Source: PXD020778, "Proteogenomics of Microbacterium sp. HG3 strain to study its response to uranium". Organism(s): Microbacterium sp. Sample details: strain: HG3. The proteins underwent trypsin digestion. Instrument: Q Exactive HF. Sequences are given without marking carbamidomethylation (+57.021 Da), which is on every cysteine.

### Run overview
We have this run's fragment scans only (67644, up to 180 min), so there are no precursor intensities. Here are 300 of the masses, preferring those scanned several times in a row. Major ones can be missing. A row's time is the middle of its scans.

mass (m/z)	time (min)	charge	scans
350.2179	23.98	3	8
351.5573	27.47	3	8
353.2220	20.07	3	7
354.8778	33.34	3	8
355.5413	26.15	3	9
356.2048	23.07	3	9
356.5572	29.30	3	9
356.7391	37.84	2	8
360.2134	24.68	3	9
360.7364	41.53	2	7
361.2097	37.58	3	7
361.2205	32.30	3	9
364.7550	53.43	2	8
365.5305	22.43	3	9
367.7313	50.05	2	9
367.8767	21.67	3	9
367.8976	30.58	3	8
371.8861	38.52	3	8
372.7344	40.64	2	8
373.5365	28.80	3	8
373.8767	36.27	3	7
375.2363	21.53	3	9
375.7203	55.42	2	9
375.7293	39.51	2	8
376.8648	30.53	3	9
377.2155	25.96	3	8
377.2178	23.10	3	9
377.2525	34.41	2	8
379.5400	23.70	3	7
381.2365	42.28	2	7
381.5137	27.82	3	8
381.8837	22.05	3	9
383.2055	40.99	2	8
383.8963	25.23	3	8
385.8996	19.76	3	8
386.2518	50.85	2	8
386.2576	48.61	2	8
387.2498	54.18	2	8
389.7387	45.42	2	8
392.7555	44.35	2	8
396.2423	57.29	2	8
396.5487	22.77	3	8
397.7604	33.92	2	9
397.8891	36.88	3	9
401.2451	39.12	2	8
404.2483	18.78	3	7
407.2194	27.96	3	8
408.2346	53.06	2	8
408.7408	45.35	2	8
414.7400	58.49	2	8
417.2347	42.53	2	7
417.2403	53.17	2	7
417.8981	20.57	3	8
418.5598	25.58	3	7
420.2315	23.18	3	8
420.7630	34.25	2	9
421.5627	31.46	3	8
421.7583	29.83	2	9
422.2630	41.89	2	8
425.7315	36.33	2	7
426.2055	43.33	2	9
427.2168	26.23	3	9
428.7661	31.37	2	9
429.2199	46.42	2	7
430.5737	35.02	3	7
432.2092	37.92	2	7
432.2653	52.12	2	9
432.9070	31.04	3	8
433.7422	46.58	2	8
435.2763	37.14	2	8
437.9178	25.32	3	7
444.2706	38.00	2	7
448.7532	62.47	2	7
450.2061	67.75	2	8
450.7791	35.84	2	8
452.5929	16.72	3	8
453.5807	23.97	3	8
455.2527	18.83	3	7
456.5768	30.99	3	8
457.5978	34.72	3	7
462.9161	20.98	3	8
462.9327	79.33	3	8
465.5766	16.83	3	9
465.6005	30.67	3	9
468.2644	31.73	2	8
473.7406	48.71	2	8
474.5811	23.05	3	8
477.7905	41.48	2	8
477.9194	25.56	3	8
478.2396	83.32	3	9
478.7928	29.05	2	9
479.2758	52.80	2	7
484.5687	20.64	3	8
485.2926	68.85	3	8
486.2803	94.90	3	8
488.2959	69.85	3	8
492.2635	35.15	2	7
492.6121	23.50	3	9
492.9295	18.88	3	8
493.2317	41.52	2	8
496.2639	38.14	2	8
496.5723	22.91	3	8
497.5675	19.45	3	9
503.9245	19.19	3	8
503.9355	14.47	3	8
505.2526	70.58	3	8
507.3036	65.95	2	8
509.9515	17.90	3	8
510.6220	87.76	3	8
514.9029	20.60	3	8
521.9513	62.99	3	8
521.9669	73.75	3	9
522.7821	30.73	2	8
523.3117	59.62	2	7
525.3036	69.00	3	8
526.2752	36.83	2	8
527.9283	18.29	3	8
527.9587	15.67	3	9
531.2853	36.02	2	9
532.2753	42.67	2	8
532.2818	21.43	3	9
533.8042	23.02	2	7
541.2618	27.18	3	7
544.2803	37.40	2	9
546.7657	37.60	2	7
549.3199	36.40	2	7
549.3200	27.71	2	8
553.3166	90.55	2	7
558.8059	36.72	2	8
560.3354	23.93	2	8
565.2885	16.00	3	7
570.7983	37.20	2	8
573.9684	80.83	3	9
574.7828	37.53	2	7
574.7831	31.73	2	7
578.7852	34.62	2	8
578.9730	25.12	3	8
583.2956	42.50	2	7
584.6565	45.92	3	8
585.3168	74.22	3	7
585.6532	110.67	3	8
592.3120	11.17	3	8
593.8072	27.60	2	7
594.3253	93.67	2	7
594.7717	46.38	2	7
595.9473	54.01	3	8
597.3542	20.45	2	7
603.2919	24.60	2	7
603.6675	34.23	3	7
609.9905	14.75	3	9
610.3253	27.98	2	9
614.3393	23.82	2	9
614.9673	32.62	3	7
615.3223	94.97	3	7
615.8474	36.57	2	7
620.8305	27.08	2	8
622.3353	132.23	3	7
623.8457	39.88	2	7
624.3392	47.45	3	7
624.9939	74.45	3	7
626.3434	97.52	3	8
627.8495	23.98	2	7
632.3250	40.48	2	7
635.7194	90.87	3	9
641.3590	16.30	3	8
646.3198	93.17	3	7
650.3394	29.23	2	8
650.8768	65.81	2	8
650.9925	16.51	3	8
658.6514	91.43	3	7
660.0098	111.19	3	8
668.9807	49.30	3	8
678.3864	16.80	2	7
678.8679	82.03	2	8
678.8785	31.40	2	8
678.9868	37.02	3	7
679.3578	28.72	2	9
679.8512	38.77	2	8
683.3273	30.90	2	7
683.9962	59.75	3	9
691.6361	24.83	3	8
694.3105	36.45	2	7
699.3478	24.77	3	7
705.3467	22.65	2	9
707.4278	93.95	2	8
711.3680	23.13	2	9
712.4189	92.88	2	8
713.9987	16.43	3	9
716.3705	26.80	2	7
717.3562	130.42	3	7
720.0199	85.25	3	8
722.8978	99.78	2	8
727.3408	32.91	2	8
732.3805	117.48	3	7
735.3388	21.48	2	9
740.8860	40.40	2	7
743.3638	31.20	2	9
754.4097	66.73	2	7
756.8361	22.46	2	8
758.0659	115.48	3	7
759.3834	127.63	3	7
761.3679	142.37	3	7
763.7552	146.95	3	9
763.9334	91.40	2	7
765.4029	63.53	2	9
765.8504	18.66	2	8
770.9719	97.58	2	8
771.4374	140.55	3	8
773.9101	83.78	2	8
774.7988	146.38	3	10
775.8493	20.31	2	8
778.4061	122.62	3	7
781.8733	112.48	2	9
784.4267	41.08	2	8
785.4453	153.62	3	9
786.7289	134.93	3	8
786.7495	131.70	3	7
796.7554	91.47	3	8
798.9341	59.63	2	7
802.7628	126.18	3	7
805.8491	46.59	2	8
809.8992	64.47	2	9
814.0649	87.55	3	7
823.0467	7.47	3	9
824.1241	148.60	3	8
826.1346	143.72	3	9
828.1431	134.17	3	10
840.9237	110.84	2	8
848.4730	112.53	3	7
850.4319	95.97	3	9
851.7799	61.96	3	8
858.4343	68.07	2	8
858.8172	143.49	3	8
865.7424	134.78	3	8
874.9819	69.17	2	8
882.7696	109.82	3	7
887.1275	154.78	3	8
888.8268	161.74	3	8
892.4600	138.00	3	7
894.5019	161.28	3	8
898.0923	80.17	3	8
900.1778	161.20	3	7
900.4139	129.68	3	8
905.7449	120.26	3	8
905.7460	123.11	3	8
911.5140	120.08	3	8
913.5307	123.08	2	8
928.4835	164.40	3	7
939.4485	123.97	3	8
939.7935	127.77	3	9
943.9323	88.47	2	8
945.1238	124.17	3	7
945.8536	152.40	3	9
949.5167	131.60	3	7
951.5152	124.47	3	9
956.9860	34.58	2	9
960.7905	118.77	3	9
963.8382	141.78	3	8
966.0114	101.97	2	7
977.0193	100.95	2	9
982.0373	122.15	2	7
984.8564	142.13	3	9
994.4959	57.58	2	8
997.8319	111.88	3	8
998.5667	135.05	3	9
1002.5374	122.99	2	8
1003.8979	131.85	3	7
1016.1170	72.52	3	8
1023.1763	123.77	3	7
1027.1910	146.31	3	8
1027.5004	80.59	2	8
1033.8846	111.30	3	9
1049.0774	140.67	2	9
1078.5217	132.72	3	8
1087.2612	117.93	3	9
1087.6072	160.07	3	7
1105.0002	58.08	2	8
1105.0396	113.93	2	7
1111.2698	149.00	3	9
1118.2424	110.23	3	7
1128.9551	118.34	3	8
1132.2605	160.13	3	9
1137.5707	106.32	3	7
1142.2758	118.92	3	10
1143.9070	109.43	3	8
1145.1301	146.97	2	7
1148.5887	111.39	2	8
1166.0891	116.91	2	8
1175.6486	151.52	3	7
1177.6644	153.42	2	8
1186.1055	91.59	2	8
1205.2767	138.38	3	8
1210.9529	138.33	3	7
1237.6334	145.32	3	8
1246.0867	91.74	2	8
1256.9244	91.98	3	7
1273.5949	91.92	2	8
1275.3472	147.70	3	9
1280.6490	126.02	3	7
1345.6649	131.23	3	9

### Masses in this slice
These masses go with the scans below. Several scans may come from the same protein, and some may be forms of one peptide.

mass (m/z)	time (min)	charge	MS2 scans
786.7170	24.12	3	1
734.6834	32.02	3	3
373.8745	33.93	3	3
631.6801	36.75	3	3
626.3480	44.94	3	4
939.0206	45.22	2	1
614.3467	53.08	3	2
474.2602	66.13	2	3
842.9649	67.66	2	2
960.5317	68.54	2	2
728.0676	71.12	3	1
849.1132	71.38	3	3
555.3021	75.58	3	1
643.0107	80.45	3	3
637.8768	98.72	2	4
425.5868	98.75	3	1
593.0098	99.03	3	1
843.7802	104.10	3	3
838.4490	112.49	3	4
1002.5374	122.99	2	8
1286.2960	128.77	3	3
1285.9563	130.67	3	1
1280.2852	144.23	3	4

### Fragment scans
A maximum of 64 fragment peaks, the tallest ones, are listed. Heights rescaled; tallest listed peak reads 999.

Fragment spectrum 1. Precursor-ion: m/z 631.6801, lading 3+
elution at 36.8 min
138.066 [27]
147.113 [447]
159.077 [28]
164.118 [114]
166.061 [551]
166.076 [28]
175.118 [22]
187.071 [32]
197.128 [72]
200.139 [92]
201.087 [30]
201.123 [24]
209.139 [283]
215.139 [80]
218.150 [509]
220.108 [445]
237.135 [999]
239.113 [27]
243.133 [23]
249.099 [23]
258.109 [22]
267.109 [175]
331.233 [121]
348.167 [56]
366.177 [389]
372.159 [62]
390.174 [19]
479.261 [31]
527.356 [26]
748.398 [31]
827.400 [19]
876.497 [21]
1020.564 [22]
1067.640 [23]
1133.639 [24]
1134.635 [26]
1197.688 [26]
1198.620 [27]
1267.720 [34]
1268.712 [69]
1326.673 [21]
Peak identities: 147.11 y1, 218.15 y2, 331.23 y3, 527.36 y5, 237.14 b2, 366.18 b3, 479.26 b4, 200.14 y2-18, 201.12 y2-17, 348.17 b3-18, 209.14 a2, 159.08 internal EG-28, 187.07 internal EG, 197.13 internal VP, 201.09 internal AE, 215.14 internal EI-28, 239.11 internal HE-28, 243.13 internal EI, 249.10 internal HE-18, 267.11 internal HE
Sequences that fit:
#1 VHEIM[+15.9949]AEEGVRVPVIAK - very strong, 99%
Protein: Pyruvate kinase (pyk, A0AAD4A091, Microbacterium maritypicum)

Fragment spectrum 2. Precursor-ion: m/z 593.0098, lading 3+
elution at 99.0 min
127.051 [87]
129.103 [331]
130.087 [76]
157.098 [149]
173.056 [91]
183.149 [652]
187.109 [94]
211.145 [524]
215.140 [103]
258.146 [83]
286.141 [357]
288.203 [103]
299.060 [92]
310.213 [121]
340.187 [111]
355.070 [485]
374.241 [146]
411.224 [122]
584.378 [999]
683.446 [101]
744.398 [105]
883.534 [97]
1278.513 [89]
Peak identities: 374.24 y3, 584.38 y5, 683.45 y6, 883.53 y8, 173.06 b2, 286.14 b3, 129.10 y1-18, 130.09 y1-17, 258.15 a3, 310.21 internal VPI, 340.19 internal ELP, 411.22 internal PLEA
Sequences that fit:
#1 GDLGVELPLEAVPIVQK - strong, 90%
Protein: Pyruvate kinase (pyk, A0AAD4A091, Microbacterium maritypicum)

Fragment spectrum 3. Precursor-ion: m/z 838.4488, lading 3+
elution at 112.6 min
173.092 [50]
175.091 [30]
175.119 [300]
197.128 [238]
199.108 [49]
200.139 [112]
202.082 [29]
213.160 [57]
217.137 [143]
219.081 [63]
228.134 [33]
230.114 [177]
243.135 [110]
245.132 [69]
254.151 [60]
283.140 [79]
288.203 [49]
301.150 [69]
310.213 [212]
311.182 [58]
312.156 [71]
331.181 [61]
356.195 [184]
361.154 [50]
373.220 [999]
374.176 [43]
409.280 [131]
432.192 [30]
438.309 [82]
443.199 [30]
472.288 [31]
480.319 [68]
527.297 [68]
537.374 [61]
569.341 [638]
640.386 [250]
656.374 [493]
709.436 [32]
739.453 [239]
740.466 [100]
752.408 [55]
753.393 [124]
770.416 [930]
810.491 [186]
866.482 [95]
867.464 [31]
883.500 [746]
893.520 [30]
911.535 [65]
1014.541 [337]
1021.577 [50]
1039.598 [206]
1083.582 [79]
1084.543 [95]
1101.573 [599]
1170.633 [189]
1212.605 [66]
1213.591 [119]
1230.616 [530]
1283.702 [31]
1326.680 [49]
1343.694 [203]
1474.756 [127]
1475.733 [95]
Peak identities: 175.12 y1, 373.22 y3, 472.29 y4, 569.34 y5, 656.37 y6, 770.42 y7, 883.50 y8, 1014.54 y9, 1101.57 y10, 1230.62 y11, 1343.69 y12, 331.18 b3, 527.30 b5, 640.39 b6, 739.45 b7, 810.49 b8, 911.54 b9, 1039.60 b10, 1170.63 b11, 356.20 y3-17, 228.13 y4-17(2+), 752.41 y7-18, 753.39 y7-17, 1084.54 y10-17, 1212.61 y11-18, 1213.59 y11-17, 1326.68 y12-17, 893.52 b9-18, 1021.58 b10-18, 175.09 a2, 173.09 internal AT, 197.13 internal PV, 199.11 internal PT, 200.14 internal AK, 202.08 internal NS, 213.16 internal VI, 217.14 internal ML-28, 219.08 internal SM, 230.11 internal TQ, 243.14 internal LE, 245.13 internal ML, 283.14 internal ATQ-18, 301.15 internal ATQ, 310.21 internal PVI, 361.15 internal TQM, 374.18 internal MLE, 409.28 internal PVIV, 432.19 internal ATQM, 438.31 internal KPVI, 480.32 internal PVIVA
Sequences that fit:
#1 MAKPVIVATQMLESMINSPVPTR - very strong, 99%
Protein: Pyruvate kinase (pyk, A0AAD4A091, Microbacterium maritypicum)

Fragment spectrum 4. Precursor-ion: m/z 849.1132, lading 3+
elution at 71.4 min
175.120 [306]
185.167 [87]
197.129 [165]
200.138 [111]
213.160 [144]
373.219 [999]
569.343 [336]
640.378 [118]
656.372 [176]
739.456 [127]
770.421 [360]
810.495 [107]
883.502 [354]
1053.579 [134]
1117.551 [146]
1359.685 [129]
Relative to scan 3, this peptide measures about 31.99 Da heavier. Shared peaks include that scan's b7, b8, y1, y3, y5, y6, y7 and y8.
Peak identities: 175.12 y1, 373.22 y3, 569.34 y5, 656.37 y6, 770.42 y7, 883.50 y8, 1117.55 y10, 1359.69 y12, 640.38 b6, 739.46 b7, 810.50 b8, 185.17 internal VI-28, 197.13 internal PV, 200.14 internal AK, 213.16 internal VI
Sequences that fit:
#1 MAKPVIVATQM[+15.9949]LESM[+15.9949]INSPVPTR - very strong, 99%
Protein: Pyruvate kinase (pyk, A0AAD4A091, Microbacterium maritypicum)

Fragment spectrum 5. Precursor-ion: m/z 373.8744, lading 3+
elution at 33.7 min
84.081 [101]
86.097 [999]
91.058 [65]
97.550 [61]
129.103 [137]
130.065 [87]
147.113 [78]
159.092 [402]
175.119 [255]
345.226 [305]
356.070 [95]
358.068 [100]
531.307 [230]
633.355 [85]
Peak identities: 175.12 y1, 345.23 y3, 531.31 y4, 86.10 immonium L/I, 159.09 immonium W
Sequences that fit:
#1 RM[+15.9949]ALTWGIR - strong, 90%
Protein: Pyruvate kinase (pyk, A0AAD4A091, Microbacterium maritypicum)

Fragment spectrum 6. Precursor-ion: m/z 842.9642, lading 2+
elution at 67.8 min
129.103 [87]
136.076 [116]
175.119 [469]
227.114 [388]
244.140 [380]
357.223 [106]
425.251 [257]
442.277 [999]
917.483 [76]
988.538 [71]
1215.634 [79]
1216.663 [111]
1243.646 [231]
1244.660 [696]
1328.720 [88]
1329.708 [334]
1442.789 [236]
Peak identities: 175.12 y1, 442.28 y4, 1328.72 y12, 244.14 b2, 357.22 b3, 1243.65 b11, 425.25 y4-17, 227.11 b2-17
Sequences that fit:
#1 SRIPMIAFTPEPGIR - strong, 90%
Protein: Pyruvate kinase (pyk, A0AAD4A091, Microbacterium maritypicum)

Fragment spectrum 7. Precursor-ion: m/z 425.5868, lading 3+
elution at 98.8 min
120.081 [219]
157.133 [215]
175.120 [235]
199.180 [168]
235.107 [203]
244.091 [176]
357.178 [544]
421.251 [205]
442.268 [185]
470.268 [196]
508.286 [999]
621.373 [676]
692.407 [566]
Peak identities: 175.12 y1, 421.25 y3, 508.29 y4, 621.37 y5, 692.41 y6, 357.18 b4, 470.27 b5, 442.27 a5, 235.11 internal SF, 244.09 internal GAD, 120.08 immonium F
Sequences that fit:
#1 IGADLIALSFVR - very strong, 99%
Protein: Pyruvate kinase (pyk, A0AAD4A091, Microbacterium maritypicum)

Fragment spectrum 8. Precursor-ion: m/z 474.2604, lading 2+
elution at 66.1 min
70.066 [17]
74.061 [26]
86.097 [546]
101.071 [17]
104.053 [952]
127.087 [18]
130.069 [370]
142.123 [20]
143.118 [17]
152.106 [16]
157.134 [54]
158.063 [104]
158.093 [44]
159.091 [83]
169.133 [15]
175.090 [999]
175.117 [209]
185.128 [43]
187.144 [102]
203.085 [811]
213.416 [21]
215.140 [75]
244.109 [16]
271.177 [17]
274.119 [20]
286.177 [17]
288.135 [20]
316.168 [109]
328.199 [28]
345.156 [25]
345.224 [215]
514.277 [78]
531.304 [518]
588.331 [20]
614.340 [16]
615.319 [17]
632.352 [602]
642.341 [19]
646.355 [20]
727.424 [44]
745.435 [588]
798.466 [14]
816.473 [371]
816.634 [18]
Against scan 5, this peptide measures about 172.10 Da lighter. Recurring here: that scan's y1, y3 and y4.
Peak identities: 175.12 y1, 345.22 y3, 531.30 y4, 632.35 y5, 745.44 y6, 816.47 y7, 203.09 b2, 316.17 b3, 158.09 y1-17, 271.18 y2-17, 328.20 y3-17, 514.28 y4-17, 614.34 y5-18, 615.32 y5-17, 727.42 y6-18, 798.47 y7-18, 175.09 a2, 157.13 internal AL-28, 185.13 internal AL, 187.14 internal LT-28, 215.14 internal LT, 244.11 internal WG, 286.18 internal ALT, 288.14 internal TW, 345.16 internal TWG, 74.06 immonium T, 86.10 immonium L/I, 104.05 immonium M, 159.09 immonium W
Sequences that fit:
#1 MALTWGIR - very strong, 99%
Protein: Pyruvate kinase (pyk, A0AAD4A091, Microbacterium maritypicum)

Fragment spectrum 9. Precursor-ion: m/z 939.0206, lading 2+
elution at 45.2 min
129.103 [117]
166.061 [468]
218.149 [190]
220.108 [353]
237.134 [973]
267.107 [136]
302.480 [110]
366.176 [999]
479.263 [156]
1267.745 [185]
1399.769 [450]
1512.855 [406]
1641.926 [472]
Against scan 1, the neutral mass is about 15.99 Da lighter. Recurring here: that scan's b2, b3, b4 and y2.
Peak identities: 218.15 y2, 1267.75 y12, 237.13 b2, 366.18 b3, 479.26 b4, 129.10 y1-18, 267.11 internal HE
Sequences that fit:
#1 VHEIMAEEGVRVPVIAK - strong, 90%
Protein: Pyruvate kinase (pyk, A0AAD4A091, Microbacterium maritypicum)

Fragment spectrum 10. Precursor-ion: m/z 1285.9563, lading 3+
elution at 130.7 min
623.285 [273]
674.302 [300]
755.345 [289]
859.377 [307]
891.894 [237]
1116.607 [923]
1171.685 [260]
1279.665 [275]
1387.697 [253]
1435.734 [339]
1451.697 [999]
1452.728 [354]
Peak identities: 623.29 y5, 1116.61 y10, 1279.67 y11, 1451.70 y13, 674.30 b7, 859.38 b9
Sequences that fit:
#1 AETSDVANAVLDGADAVMLSGETSVGDYPVVVVETM[+15.9949]AR picked at isotope +1 - weak, 60%
Protein: Pyruvate kinase (pyk, A0AAD4A091, Microbacterium maritypicum), if the peptide is right

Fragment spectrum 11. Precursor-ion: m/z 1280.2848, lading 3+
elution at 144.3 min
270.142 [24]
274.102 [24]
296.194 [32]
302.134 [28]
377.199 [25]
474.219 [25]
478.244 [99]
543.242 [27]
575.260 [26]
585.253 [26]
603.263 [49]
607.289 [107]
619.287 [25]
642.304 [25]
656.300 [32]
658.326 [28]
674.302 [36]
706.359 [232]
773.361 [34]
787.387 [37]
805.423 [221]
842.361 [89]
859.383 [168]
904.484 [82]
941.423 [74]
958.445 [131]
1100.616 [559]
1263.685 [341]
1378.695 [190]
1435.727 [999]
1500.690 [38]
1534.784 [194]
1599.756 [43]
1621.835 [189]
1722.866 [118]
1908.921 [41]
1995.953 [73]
Peak identities: 377.20 y3, 478.24 y4, 607.29 y5, 706.36 y6, 805.42 y7, 904.48 y8, 1100.62 y10, 1263.69 y11, 1378.70 y12, 1435.73 y13, 1534.78 y14, 1621.84 y15, 1722.87 y16, 1908.92 y18, 1995.95 y19, 302.13 b3, 603.26 b6, 674.30 b7, 859.38 b9, 958.45 b10, 1500.69 b16, 1599.76 b17, 585.25 b6-18, 656.30 b7-18, 842.36 b9-17, 941.42 b10-17, 274.10 internal SGE
Sequences that fit:
#1 AETSDVANAVLDGADAVMLSGETSVGDYPVVVVETMAR - very strong, 99%
Protein: Pyruvate kinase (pyk, A0AAD4A091, Microbacterium maritypicum)

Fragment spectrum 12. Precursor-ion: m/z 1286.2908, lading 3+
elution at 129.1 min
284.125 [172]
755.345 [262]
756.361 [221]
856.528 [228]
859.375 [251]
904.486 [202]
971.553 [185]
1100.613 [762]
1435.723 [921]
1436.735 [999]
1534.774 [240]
Peak identities: 904.49 y8, 1100.61 y10, 1435.72 y13, 1534.77 y14, 859.38 b9, 284.13 b3-18, 1436.74 y13 13C
Sequences that fit:
#1 AETSDVANAVLDGADAVM[+15.9949]LSGETSVGDYPVVVVETMAR picked at isotope +2 - weak, 60%
Protein: Pyruvate kinase (pyk, A0AAD4A091, Microbacterium maritypicum), if the peptide is right

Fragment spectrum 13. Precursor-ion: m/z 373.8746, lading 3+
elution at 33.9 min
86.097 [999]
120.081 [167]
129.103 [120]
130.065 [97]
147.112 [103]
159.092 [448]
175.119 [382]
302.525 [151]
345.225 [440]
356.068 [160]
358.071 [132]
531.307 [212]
Same precursor as scan 5 and at about the same time. Shared peaks include that scan's y1, y3 and y4.
Peak identities: 175.12 y1, 345.23 y3, 531.31 y4, 86.10 immonium L/I, 159.09 immonium W
Sequences that fit:
#1 RM[+15.9949]ALTWGIR - strong, 90%
Protein: Pyruvate kinase (pyk, A0AAD4A091, Microbacterium maritypicum)

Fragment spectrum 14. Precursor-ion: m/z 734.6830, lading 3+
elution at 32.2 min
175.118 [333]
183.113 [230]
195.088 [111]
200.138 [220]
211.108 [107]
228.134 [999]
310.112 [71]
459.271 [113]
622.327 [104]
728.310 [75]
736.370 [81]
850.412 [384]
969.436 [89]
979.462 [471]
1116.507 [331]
Peak identities: 175.12 y1, 459.27 y4, 736.37 y6, 850.41 y7, 979.46 y8, 1116.51 y9, 228.13 b2, 622.33 b6, 211.11 b2-17, 969.44 b9-18, 200.14 a2, 195.09 internal HG, 310.11 internal HGD
Sequences that fit:
#1 LNLSHGDYSVHENNYANVR - strong, 90%
Protein: Pyruvate kinase (pyk, A0AAD4A091, Microbacterium maritypicum)

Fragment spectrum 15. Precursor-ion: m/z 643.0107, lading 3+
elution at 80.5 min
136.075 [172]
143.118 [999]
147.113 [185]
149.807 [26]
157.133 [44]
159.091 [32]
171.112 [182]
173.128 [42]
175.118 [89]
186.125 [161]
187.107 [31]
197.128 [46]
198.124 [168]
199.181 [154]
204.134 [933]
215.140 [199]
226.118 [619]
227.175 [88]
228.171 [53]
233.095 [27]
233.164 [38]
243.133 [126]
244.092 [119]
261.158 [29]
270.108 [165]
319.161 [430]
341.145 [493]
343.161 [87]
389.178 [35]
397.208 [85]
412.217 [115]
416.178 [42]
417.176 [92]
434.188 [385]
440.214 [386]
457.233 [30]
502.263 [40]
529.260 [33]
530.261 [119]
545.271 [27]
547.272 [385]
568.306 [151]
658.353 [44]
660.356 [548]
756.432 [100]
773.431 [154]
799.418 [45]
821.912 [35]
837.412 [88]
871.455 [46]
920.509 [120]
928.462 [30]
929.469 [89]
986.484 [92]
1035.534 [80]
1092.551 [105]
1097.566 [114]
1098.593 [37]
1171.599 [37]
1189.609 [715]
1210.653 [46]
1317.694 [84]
Peak identities: 147.11 y1, 204.13 y2, 319.16 y3, 434.19 y4, 547.27 y5, 660.36 y6, 920.51 y8, 1035.53 y9, 1092.55 y10, 1189.61 y11, 1317.69 y12, 171.11 b2, 186.13 y2-18, 187.11 y2-17, 416.18 y4-18, 529.26 y5-18, 1171.60 y11-18, 821.91 y15-17(2+), 143.12 a2, 198.12 internal PQ-28, 199.18 internal LL-28, 226.12 internal PQ, 227.18 internal LL, 228.17 internal VK, 233.16 internal FL-28, 244.09 internal QD, 261.16 internal FL, 270.11 internal PGD, 341.15 internal PQD, 343.16 internal QDV, 417.18 internal PGDF, 440.21 internal PQDV, 530.26 internal PGDFL, 568.31 internal PQDVK
Sequences that fit:
#1 GLPQDVKPGDFLLIDDGK - very strong, 99%
Protein: Pyruvate kinase (pyk, A0AAD4A091, Microbacterium maritypicum)

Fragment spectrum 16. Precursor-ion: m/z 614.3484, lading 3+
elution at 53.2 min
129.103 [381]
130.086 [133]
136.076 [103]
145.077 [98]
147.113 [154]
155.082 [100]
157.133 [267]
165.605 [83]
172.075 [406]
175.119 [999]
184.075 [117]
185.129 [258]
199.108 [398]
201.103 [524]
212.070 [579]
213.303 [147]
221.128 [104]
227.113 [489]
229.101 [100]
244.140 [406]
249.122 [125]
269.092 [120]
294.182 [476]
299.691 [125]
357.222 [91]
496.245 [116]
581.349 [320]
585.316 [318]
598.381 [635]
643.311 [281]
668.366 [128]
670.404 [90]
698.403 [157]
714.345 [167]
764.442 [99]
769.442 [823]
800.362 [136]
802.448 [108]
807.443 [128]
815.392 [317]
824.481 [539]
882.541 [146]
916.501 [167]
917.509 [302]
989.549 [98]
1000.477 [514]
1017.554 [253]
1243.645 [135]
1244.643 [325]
Relative to scan 6, this peptide measures about 156.11 Da heavier. Recurring here: that scan's b2, b3, b11 and y1. Shifted by that mass: scan 6's y4 to 598.38 (y5 here).
Peak identities: 175.12 y1, 598.38 y5, 299.69 y5(2+), 824.48 y7, 244.14 b2, 357.22 b3, 585.32 b5, 698.40 b6, 769.44 b7, 916.50 b8, 1017.55 b9, 1243.65 b11, 581.35 y5-17, 807.44 y7-17, 227.11 b2-17, 670.40 a6, 155.08 internal PG, 157.13 internal IA-28, 185.13 internal IA, 199.11 internal TP, 201.10 internal PM-28, 221.13 internal FT-28, 229.10 internal PM, 249.12 internal FT
Sequences that fit:
#1 SRIPMIAFTPEPGIRR - very strong, 99%
Protein: Pyruvate kinase (pyk, A0AAD4A091, Microbacterium maritypicum)

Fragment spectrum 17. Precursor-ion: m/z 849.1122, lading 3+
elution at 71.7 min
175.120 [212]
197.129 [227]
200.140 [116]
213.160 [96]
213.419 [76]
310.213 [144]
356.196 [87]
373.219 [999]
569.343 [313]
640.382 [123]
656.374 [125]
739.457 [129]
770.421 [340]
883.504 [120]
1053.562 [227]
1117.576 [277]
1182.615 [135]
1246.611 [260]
Same precursor as scan 4 and at about the same time. Shared peaks include that scan's b7, y1, y3, y5, y6, y7, y8 and y10.
Peak identities: 175.12 y1, 373.22 y3, 569.34 y5, 656.37 y6, 770.42 y7, 883.50 y8, 1117.58 y10, 1246.61 y11, 640.38 b6, 739.46 b7, 356.20 y3-17, 1182.62 y11-64, 197.13 internal PV, 200.14 internal AK, 213.16 internal VI, 310.21 internal PVI
Sequences that fit:
#1 MAKPVIVATQM[+15.9949]LESM[+15.9949]INSPVPTR - strong, 90%
Protein: Pyruvate kinase (pyk, A0AAD4A091, Microbacterium maritypicum)

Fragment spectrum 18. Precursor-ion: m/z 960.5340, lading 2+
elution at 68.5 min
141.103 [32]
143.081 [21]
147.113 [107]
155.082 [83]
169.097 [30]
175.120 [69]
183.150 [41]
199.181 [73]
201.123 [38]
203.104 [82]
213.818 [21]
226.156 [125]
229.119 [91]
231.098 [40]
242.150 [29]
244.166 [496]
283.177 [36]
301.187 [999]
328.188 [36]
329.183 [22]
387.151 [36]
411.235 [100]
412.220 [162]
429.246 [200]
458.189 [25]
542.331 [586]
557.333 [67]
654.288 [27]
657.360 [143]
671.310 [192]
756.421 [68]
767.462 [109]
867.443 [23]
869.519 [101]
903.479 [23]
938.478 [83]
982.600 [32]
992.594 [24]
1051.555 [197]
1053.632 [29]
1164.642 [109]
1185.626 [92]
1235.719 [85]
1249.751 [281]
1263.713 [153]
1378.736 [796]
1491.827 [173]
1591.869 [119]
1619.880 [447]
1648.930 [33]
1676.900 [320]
Peak identities: 147.11 y1, 244.17 y2, 301.19 y3, 429.25 y4, 542.33 y5, 657.36 y6, 756.42 y7, 869.52 y8, 982.60 y9, 1053.63 y10, 1249.75 y12, 767.46 y15(2+), 1648.93 y16, 143.08 b2, 387.15 b4, 458.19 b5, 671.31 b7, 867.44 b9, 938.48 b10, 1051.56 b11, 1164.64 b12, 1263.71 b13, 1378.74 b14, 1491.83 b15, 1619.88 b16, 1676.90 b17, 226.16 y2-18, 283.18 y3-18, 411.24 y4-18, 412.22 y4-17, 654.29 b7-17, 1235.72 a13, 155.08 internal GP, 201.12 internal DL-28, 229.12 internal DL, 242.15 internal LQ, 328.19 internal LVD
Sequences that fit:
#1 AAEDAGRPVAILVDLQGPK - very strong, 99%
Protein: Pyruvate kinase (pyk, A0AAD4A091, Microbacterium maritypicum)

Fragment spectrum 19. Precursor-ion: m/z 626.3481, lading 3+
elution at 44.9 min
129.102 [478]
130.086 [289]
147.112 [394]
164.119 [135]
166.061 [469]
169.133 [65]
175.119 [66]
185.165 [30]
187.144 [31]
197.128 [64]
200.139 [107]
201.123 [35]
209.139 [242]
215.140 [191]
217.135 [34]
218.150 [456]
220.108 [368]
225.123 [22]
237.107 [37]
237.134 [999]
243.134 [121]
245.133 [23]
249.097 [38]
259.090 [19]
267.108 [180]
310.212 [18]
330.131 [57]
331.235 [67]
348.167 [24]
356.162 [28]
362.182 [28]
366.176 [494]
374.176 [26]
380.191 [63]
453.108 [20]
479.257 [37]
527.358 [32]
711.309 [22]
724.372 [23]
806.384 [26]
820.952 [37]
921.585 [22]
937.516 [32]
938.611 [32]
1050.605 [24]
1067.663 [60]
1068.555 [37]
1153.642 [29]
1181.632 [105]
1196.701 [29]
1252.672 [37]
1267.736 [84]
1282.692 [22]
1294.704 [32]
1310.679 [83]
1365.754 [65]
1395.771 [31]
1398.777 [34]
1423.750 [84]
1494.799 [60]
The same neutral mass as scan 9, in a different charge state and at about the same time. The peaks in common include scan 9's b2, b3, b4, y2 and y12.
Peak identities: 147.11 y1, 218.15 y2, 331.24 y3, 527.36 y5, 938.61 y9, 1067.66 y10, 1196.70 y11, 1267.74 y12, 1398.78 y13, 820.95 y15(2+), 237.13 b2, 366.18 b3, 479.26 b4, 724.37 b13(2+), 129.10 y1-18, 130.09 y1-17, 200.14 y2-18, 201.12 y2-17, 921.59 y9-17, 348.17 b3-18, 209.14 a2, 169.13 internal VP-28, 197.13 internal VP, 215.14 internal EI-28, 217.14 internal IM-28, 225.12 internal EI-18, 243.13 internal EI, 245.13 internal IM, 249.10 internal HE-18, 259.09 internal EE, 267.11 internal HE, 310.21 internal PVI, 330.13 internal AEE, 356.16 internal EIM-18, 362.18 internal HEI-18, 374.18 internal EIM, 380.19 internal HEI
Sequences that fit:
#1 VHEIMAEEGVRVPVIAK - very strong, 99%
Protein: Pyruvate kinase (pyk, A0AAD4A091, Microbacterium maritypicum)

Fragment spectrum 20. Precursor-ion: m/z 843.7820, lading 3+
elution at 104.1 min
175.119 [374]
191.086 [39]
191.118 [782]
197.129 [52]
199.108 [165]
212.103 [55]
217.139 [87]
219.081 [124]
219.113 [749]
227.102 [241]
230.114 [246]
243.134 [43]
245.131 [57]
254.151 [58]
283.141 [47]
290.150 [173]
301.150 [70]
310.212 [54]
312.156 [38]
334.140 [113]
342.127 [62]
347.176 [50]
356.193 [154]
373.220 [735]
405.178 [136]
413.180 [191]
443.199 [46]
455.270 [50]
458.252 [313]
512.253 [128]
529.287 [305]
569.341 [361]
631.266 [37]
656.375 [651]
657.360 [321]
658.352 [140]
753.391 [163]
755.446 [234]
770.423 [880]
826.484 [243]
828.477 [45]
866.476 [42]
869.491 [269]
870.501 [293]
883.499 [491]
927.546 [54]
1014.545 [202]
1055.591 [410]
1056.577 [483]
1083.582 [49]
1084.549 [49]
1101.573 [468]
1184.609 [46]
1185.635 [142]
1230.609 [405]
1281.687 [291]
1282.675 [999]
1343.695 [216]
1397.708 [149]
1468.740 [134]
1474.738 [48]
Against scan 17, this peptide measures about 15.99 Da lighter. The peaks in common include scan 17's y1, y3, y5, y7 and y8. Moved by the same mass: scan 17's y10 to 1101.57, y11 to 1230.61.
Peak identities: 175.12 y1, 373.22 y3, 569.34 y5, 770.42 y7, 883.50 y8, 1014.55 y9, 1101.57 y10, 1230.61 y11, 1343.70 y12, 1474.74 y13, 219.08 b2, 347.18 b3, 656.38 b6, 755.45 b7, 826.48 b8, 927.55 b9, 1055.59 b10, 356.19 y3-17, 753.39 y7-17, 866.48 y8-17, 1084.55 y10-17, 1281.69 b12-18, 1282.68 b12-17, 191.09 a2, 197.13 internal PV, 199.11 internal PT, 212.10 internal TQ-18, 217.14 internal ML-28, 230.11 internal TQ, 243.13 internal LE, 245.13 internal ML, 283.14 internal ATQ-18, 301.15 internal ATQ, 310.21 internal PVI
Sequences that fit:
#1 M[+15.9949]AKPVIVATQMLESMINSPVPTR - very strong, 99%
Protein: Pyruvate kinase (pyk, A0AAD4A091, Microbacterium maritypicum)

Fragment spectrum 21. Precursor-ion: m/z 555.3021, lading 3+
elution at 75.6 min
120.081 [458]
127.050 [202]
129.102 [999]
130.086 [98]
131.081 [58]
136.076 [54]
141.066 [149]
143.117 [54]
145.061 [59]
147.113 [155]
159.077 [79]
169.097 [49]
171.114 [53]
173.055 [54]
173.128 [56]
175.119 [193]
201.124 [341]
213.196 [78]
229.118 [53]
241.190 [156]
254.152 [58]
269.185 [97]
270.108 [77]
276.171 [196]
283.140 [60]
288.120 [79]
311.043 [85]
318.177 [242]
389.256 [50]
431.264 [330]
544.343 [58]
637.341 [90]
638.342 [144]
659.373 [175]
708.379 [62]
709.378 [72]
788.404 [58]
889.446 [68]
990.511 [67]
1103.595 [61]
Peak identities: 147.11 y1, 131.08 y2(2+), 318.18 y3, 431.26 y4, 544.34 y5, 659.37 y6, 990.51 y9, 1103.60 y10, 173.06 b2, 129.10 y1-18, 130.09 y1-17, 145.06 a2, 389.26 internal IFK, 120.08 immonium F
Sequences that fit:
#1 GDIFKITTEDIIGNK - very strong, 99%
Protein: Pyruvate kinase (pyk, A0AAD4A091, Microbacterium maritypicum)

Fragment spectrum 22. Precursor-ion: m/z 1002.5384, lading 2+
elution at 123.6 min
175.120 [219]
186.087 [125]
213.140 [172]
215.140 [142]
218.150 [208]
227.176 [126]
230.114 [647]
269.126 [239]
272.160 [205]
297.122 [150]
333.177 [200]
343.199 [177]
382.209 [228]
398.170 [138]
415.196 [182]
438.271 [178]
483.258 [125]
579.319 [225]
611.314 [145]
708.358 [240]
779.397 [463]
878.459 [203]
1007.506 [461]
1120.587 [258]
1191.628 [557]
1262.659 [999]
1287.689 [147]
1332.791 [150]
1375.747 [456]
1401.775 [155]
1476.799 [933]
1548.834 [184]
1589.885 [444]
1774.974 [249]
Peak identities: 218.15 y2, 333.18 y3, 579.32 y5, 708.36 y6, 779.40 y7, 878.46 y8, 1007.51 y9, 1120.59 y10, 1191.63 y11, 1262.66 y12, 1375.75 y13, 1476.80 y14, 1589.89 y15, 1774.97 y18, 230.11 b2, 415.20 b5, 269.13 b3-18, 398.17 b5-17, 611.31 b7-18, 186.09 internal QG, 215.14 internal IT, 343.20 internal GAIT
Sequences that fit:
#1 TQGGAITLAALEVAEFVDAK - very strong, 99%
Protein: Pyruvate kinase (pyk, A0AAD4A091, Microbacterium maritypicum)

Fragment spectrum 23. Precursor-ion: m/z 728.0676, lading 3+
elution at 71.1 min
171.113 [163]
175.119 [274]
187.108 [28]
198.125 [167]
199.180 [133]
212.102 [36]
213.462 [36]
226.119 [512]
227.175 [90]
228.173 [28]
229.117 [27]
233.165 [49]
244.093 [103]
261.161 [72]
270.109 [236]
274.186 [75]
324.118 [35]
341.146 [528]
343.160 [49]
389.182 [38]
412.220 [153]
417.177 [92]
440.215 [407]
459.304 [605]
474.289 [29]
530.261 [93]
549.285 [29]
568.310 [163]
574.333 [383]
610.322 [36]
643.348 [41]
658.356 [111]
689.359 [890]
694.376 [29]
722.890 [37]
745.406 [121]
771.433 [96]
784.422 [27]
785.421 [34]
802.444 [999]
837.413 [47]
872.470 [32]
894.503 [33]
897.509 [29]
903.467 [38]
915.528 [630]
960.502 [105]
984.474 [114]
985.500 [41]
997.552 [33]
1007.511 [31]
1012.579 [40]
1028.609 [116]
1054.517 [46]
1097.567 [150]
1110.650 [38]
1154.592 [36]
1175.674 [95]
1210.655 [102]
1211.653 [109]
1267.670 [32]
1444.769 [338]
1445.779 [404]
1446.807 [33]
Compared with scan 15, the neutral mass is about 255.17 Da heavier. The peaks in common include scan 15's b2. Moved by the same mass: that scan's y2 to 459.30 (y4 here), y3 to 574.33 (y5 here), y4 to 689.36 (y6 here), y5 to 802.44 (y7 here), y6 to 915.53 (y8 here).
Peak identities: 175.12 y1, 274.19 y2, 459.30 y4, 574.33 y5, 689.36 y6, 802.44 y7, 915.53 y8, 1028.61 y9, 1175.67 y10, 1444.77 y13, 722.89 y13(2+), 171.11 b2, 610.32 b6, 1007.51 b10, 1154.59 b11, 1267.67 b12, 784.42 y7-18, 785.42 y7-17, 897.51 y8-18, 997.55 y18-18(2+), 198.13 internal PQ-28, 199.18 internal LL-28, 226.12 internal PQ, 227.18 internal LL, 228.17 internal VK, 229.12 internal ID, 233.17 internal FL-28, 244.09 internal QD, 261.16 internal FL, 270.11 internal PGD, 341.15 internal PQD, 343.16 internal QDV, 417.18 internal PGDF, 440.22 internal PQDV, 530.26 internal PGDFL, 568.31 internal PQDVK, 643.35 internal PGDFLL, 1445.78 y13 13C
Sequences that fit:
#1 GLPQDVKPGDFLLIDDGKVR - very strong, 99%
Protein: Pyruvate kinase (pyk, A0AAD4A091, Microbacterium maritypicum)
Probable second peptide in the scan: AKLILTNEVAGLGSAGDVVEVK [z=3] - 474.29 y4, 745.41 y7, 960.50 y10, 1110.65 b11

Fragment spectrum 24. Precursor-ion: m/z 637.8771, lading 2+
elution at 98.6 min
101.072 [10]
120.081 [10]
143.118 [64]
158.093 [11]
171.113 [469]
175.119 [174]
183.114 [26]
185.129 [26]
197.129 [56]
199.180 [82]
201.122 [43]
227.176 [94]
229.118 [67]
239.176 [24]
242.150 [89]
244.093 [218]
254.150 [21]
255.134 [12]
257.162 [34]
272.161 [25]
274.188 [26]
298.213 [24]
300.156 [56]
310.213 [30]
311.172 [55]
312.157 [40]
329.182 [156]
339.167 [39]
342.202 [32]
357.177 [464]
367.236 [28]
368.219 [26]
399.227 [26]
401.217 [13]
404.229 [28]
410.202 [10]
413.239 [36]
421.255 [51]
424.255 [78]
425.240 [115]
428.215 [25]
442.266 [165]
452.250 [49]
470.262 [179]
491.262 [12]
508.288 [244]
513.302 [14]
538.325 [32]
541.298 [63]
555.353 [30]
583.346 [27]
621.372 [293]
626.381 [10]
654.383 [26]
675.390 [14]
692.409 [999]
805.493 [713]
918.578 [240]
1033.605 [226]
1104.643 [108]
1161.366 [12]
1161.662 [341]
The same neutral mass as scan 7, at another charge and at about the same time. The peaks in common include scan 7's b4, b5, y1, y3, y4, y5 and y6.
Peak identities: 175.12 y1, 274.19 y2, 421.26 y3, 508.29 y4, 621.37 y5, 692.41 y6, 805.49 y7, 918.58 y8, 1033.61 y9, 1104.64 y10, 1161.66 y11, 171.11 b2, 242.15 b3, 357.18 b4, 470.26 b5, 583.35 b6, 654.38 b7, 158.09 y1-17, 257.16 y2-17, 404.23 y3-17, 491.26 y4-17, 339.17 b4-18, 452.25 b5-18, 143.12 a2, 329.18 a4, 442.27 a5, 555.35 a6, 183.11 internal LS-18, 185.13 internal IA, 199.18 internal LI-28, 201.12 internal LS, 227.18 internal LI, 229.12 internal DL, 244.09 internal GAD, 254.15 internal ALS-18, 272.16 internal ALS, 298.21 internal LIA, 300.16 internal ADL, 342.20 internal DLI, 413.24 internal ADLI, 120.08 immonium F
Sequences that fit:
#1 IGADLIALSFVR - very strong, 99%
Protein: Pyruvate kinase (pyk, A0AAD4A091, Microbacterium maritypicum)

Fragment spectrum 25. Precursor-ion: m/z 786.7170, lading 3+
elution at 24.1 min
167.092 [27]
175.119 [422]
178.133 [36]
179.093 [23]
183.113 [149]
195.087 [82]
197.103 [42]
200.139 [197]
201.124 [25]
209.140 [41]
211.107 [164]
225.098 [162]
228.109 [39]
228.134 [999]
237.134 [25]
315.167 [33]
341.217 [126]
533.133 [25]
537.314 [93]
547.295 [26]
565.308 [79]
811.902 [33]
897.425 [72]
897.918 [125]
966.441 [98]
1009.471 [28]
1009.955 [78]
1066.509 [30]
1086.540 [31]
Peak identities: 175.12 y1, 897.43 y15(2+), 1009.47 y17(2+), 228.13 b2, 341.22 b3, 565.31 b5, 1086.54 b10, 211.11 b2-17, 547.30 b5-18, 200.14 a2, 537.31 a5, 167.09 internal HG-28, 183.11 internal LS-18, 195.09 internal HG, 197.10 internal SH-28, 201.12 internal LS, 209.14 internal VH-28, 225.10 internal SH, 237.13 internal VH, 315.17 internal NLS
Sequences that fit:
#1 LNLSHGDYSVHENNYANVRR - strong, 90%
Protein: Pyruvate kinase (pyk, A0AAD4A091, Microbacterium maritypicum)

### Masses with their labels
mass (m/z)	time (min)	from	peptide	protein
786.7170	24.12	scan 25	LNLSHGDYSVHENNYANVRR	pyk
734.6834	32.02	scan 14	LNLSHGDYSVHENNYANVR	pyk
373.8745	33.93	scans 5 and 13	RM[+15.9949]ALTWGIR	pyk
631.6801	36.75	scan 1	VHEIM[+15.9949]AEEGVRVPVIAK	pyk
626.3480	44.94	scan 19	VHEIMAEEGVRVPVIAK	pyk
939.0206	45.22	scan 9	VHEIMAEEGVRVPVIAK	pyk
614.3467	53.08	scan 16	SRIPMIAFTPEPGIRR	pyk
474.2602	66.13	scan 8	MALTWGIR	pyk
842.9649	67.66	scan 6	SRIPMIAFTPEPGIR	pyk
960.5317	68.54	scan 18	AAEDAGRPVAILVDLQGPK	pyk
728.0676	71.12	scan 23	GLPQDVKPGDFLLIDDGKVR	pyk
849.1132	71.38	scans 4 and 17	MAKPVIVATQM[+15.9949]LESM[+15.9949]INSPVPTR	pyk
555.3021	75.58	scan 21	GDIFKITTEDIIGNK	pyk
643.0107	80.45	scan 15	GLPQDVKPGDFLLIDDGK	pyk
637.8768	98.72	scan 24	IGADLIALSFVR	pyk
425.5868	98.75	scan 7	IGADLIALSFVR	pyk
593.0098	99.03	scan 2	GDLGVELPLEAVPIVQK	pyk
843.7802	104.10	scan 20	M[+15.9949]AKPVIVATQMLESMINSPVPTR	pyk
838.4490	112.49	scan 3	MAKPVIVATQMLESMINSPVPTR	pyk
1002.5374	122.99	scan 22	TQGGAITLAALEVAEFVDAK	pyk
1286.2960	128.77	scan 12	AETSDVANAVLDGADAVM[+15.9949]LSGETSVGDYPVVVVETMAR picked at isotope +2 (uncertain)	pyk, if the peptide is right
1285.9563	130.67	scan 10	AETSDVANAVLDGADAVMLSGETSVGDYPVVVVETM[+15.9949]AR picked at isotope +1 (uncertain)	pyk, if the peptide is right
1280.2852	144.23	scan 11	AETSDVANAVLDGADAVMLSGETSVGDYPVVVVETMAR	pyk

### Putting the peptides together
- Scans 1, 2, 3, 4, 5, 6, 7, 8, 9, 11, 13, 14, 15, 16, 17, 18, 19, 20, 21, 22, 23, 24 and 25: 16 peptides of Pyruvate kinase (pyk, A0AAD4A091, Microbacterium maritypicum). These scans cover residues 33-71, 87-101, 110-129, 182-193, 201-217, 242-258, 267-327, 349-368 and 388-412 of its 482 residues. Scans 10 and 12 may belong here too.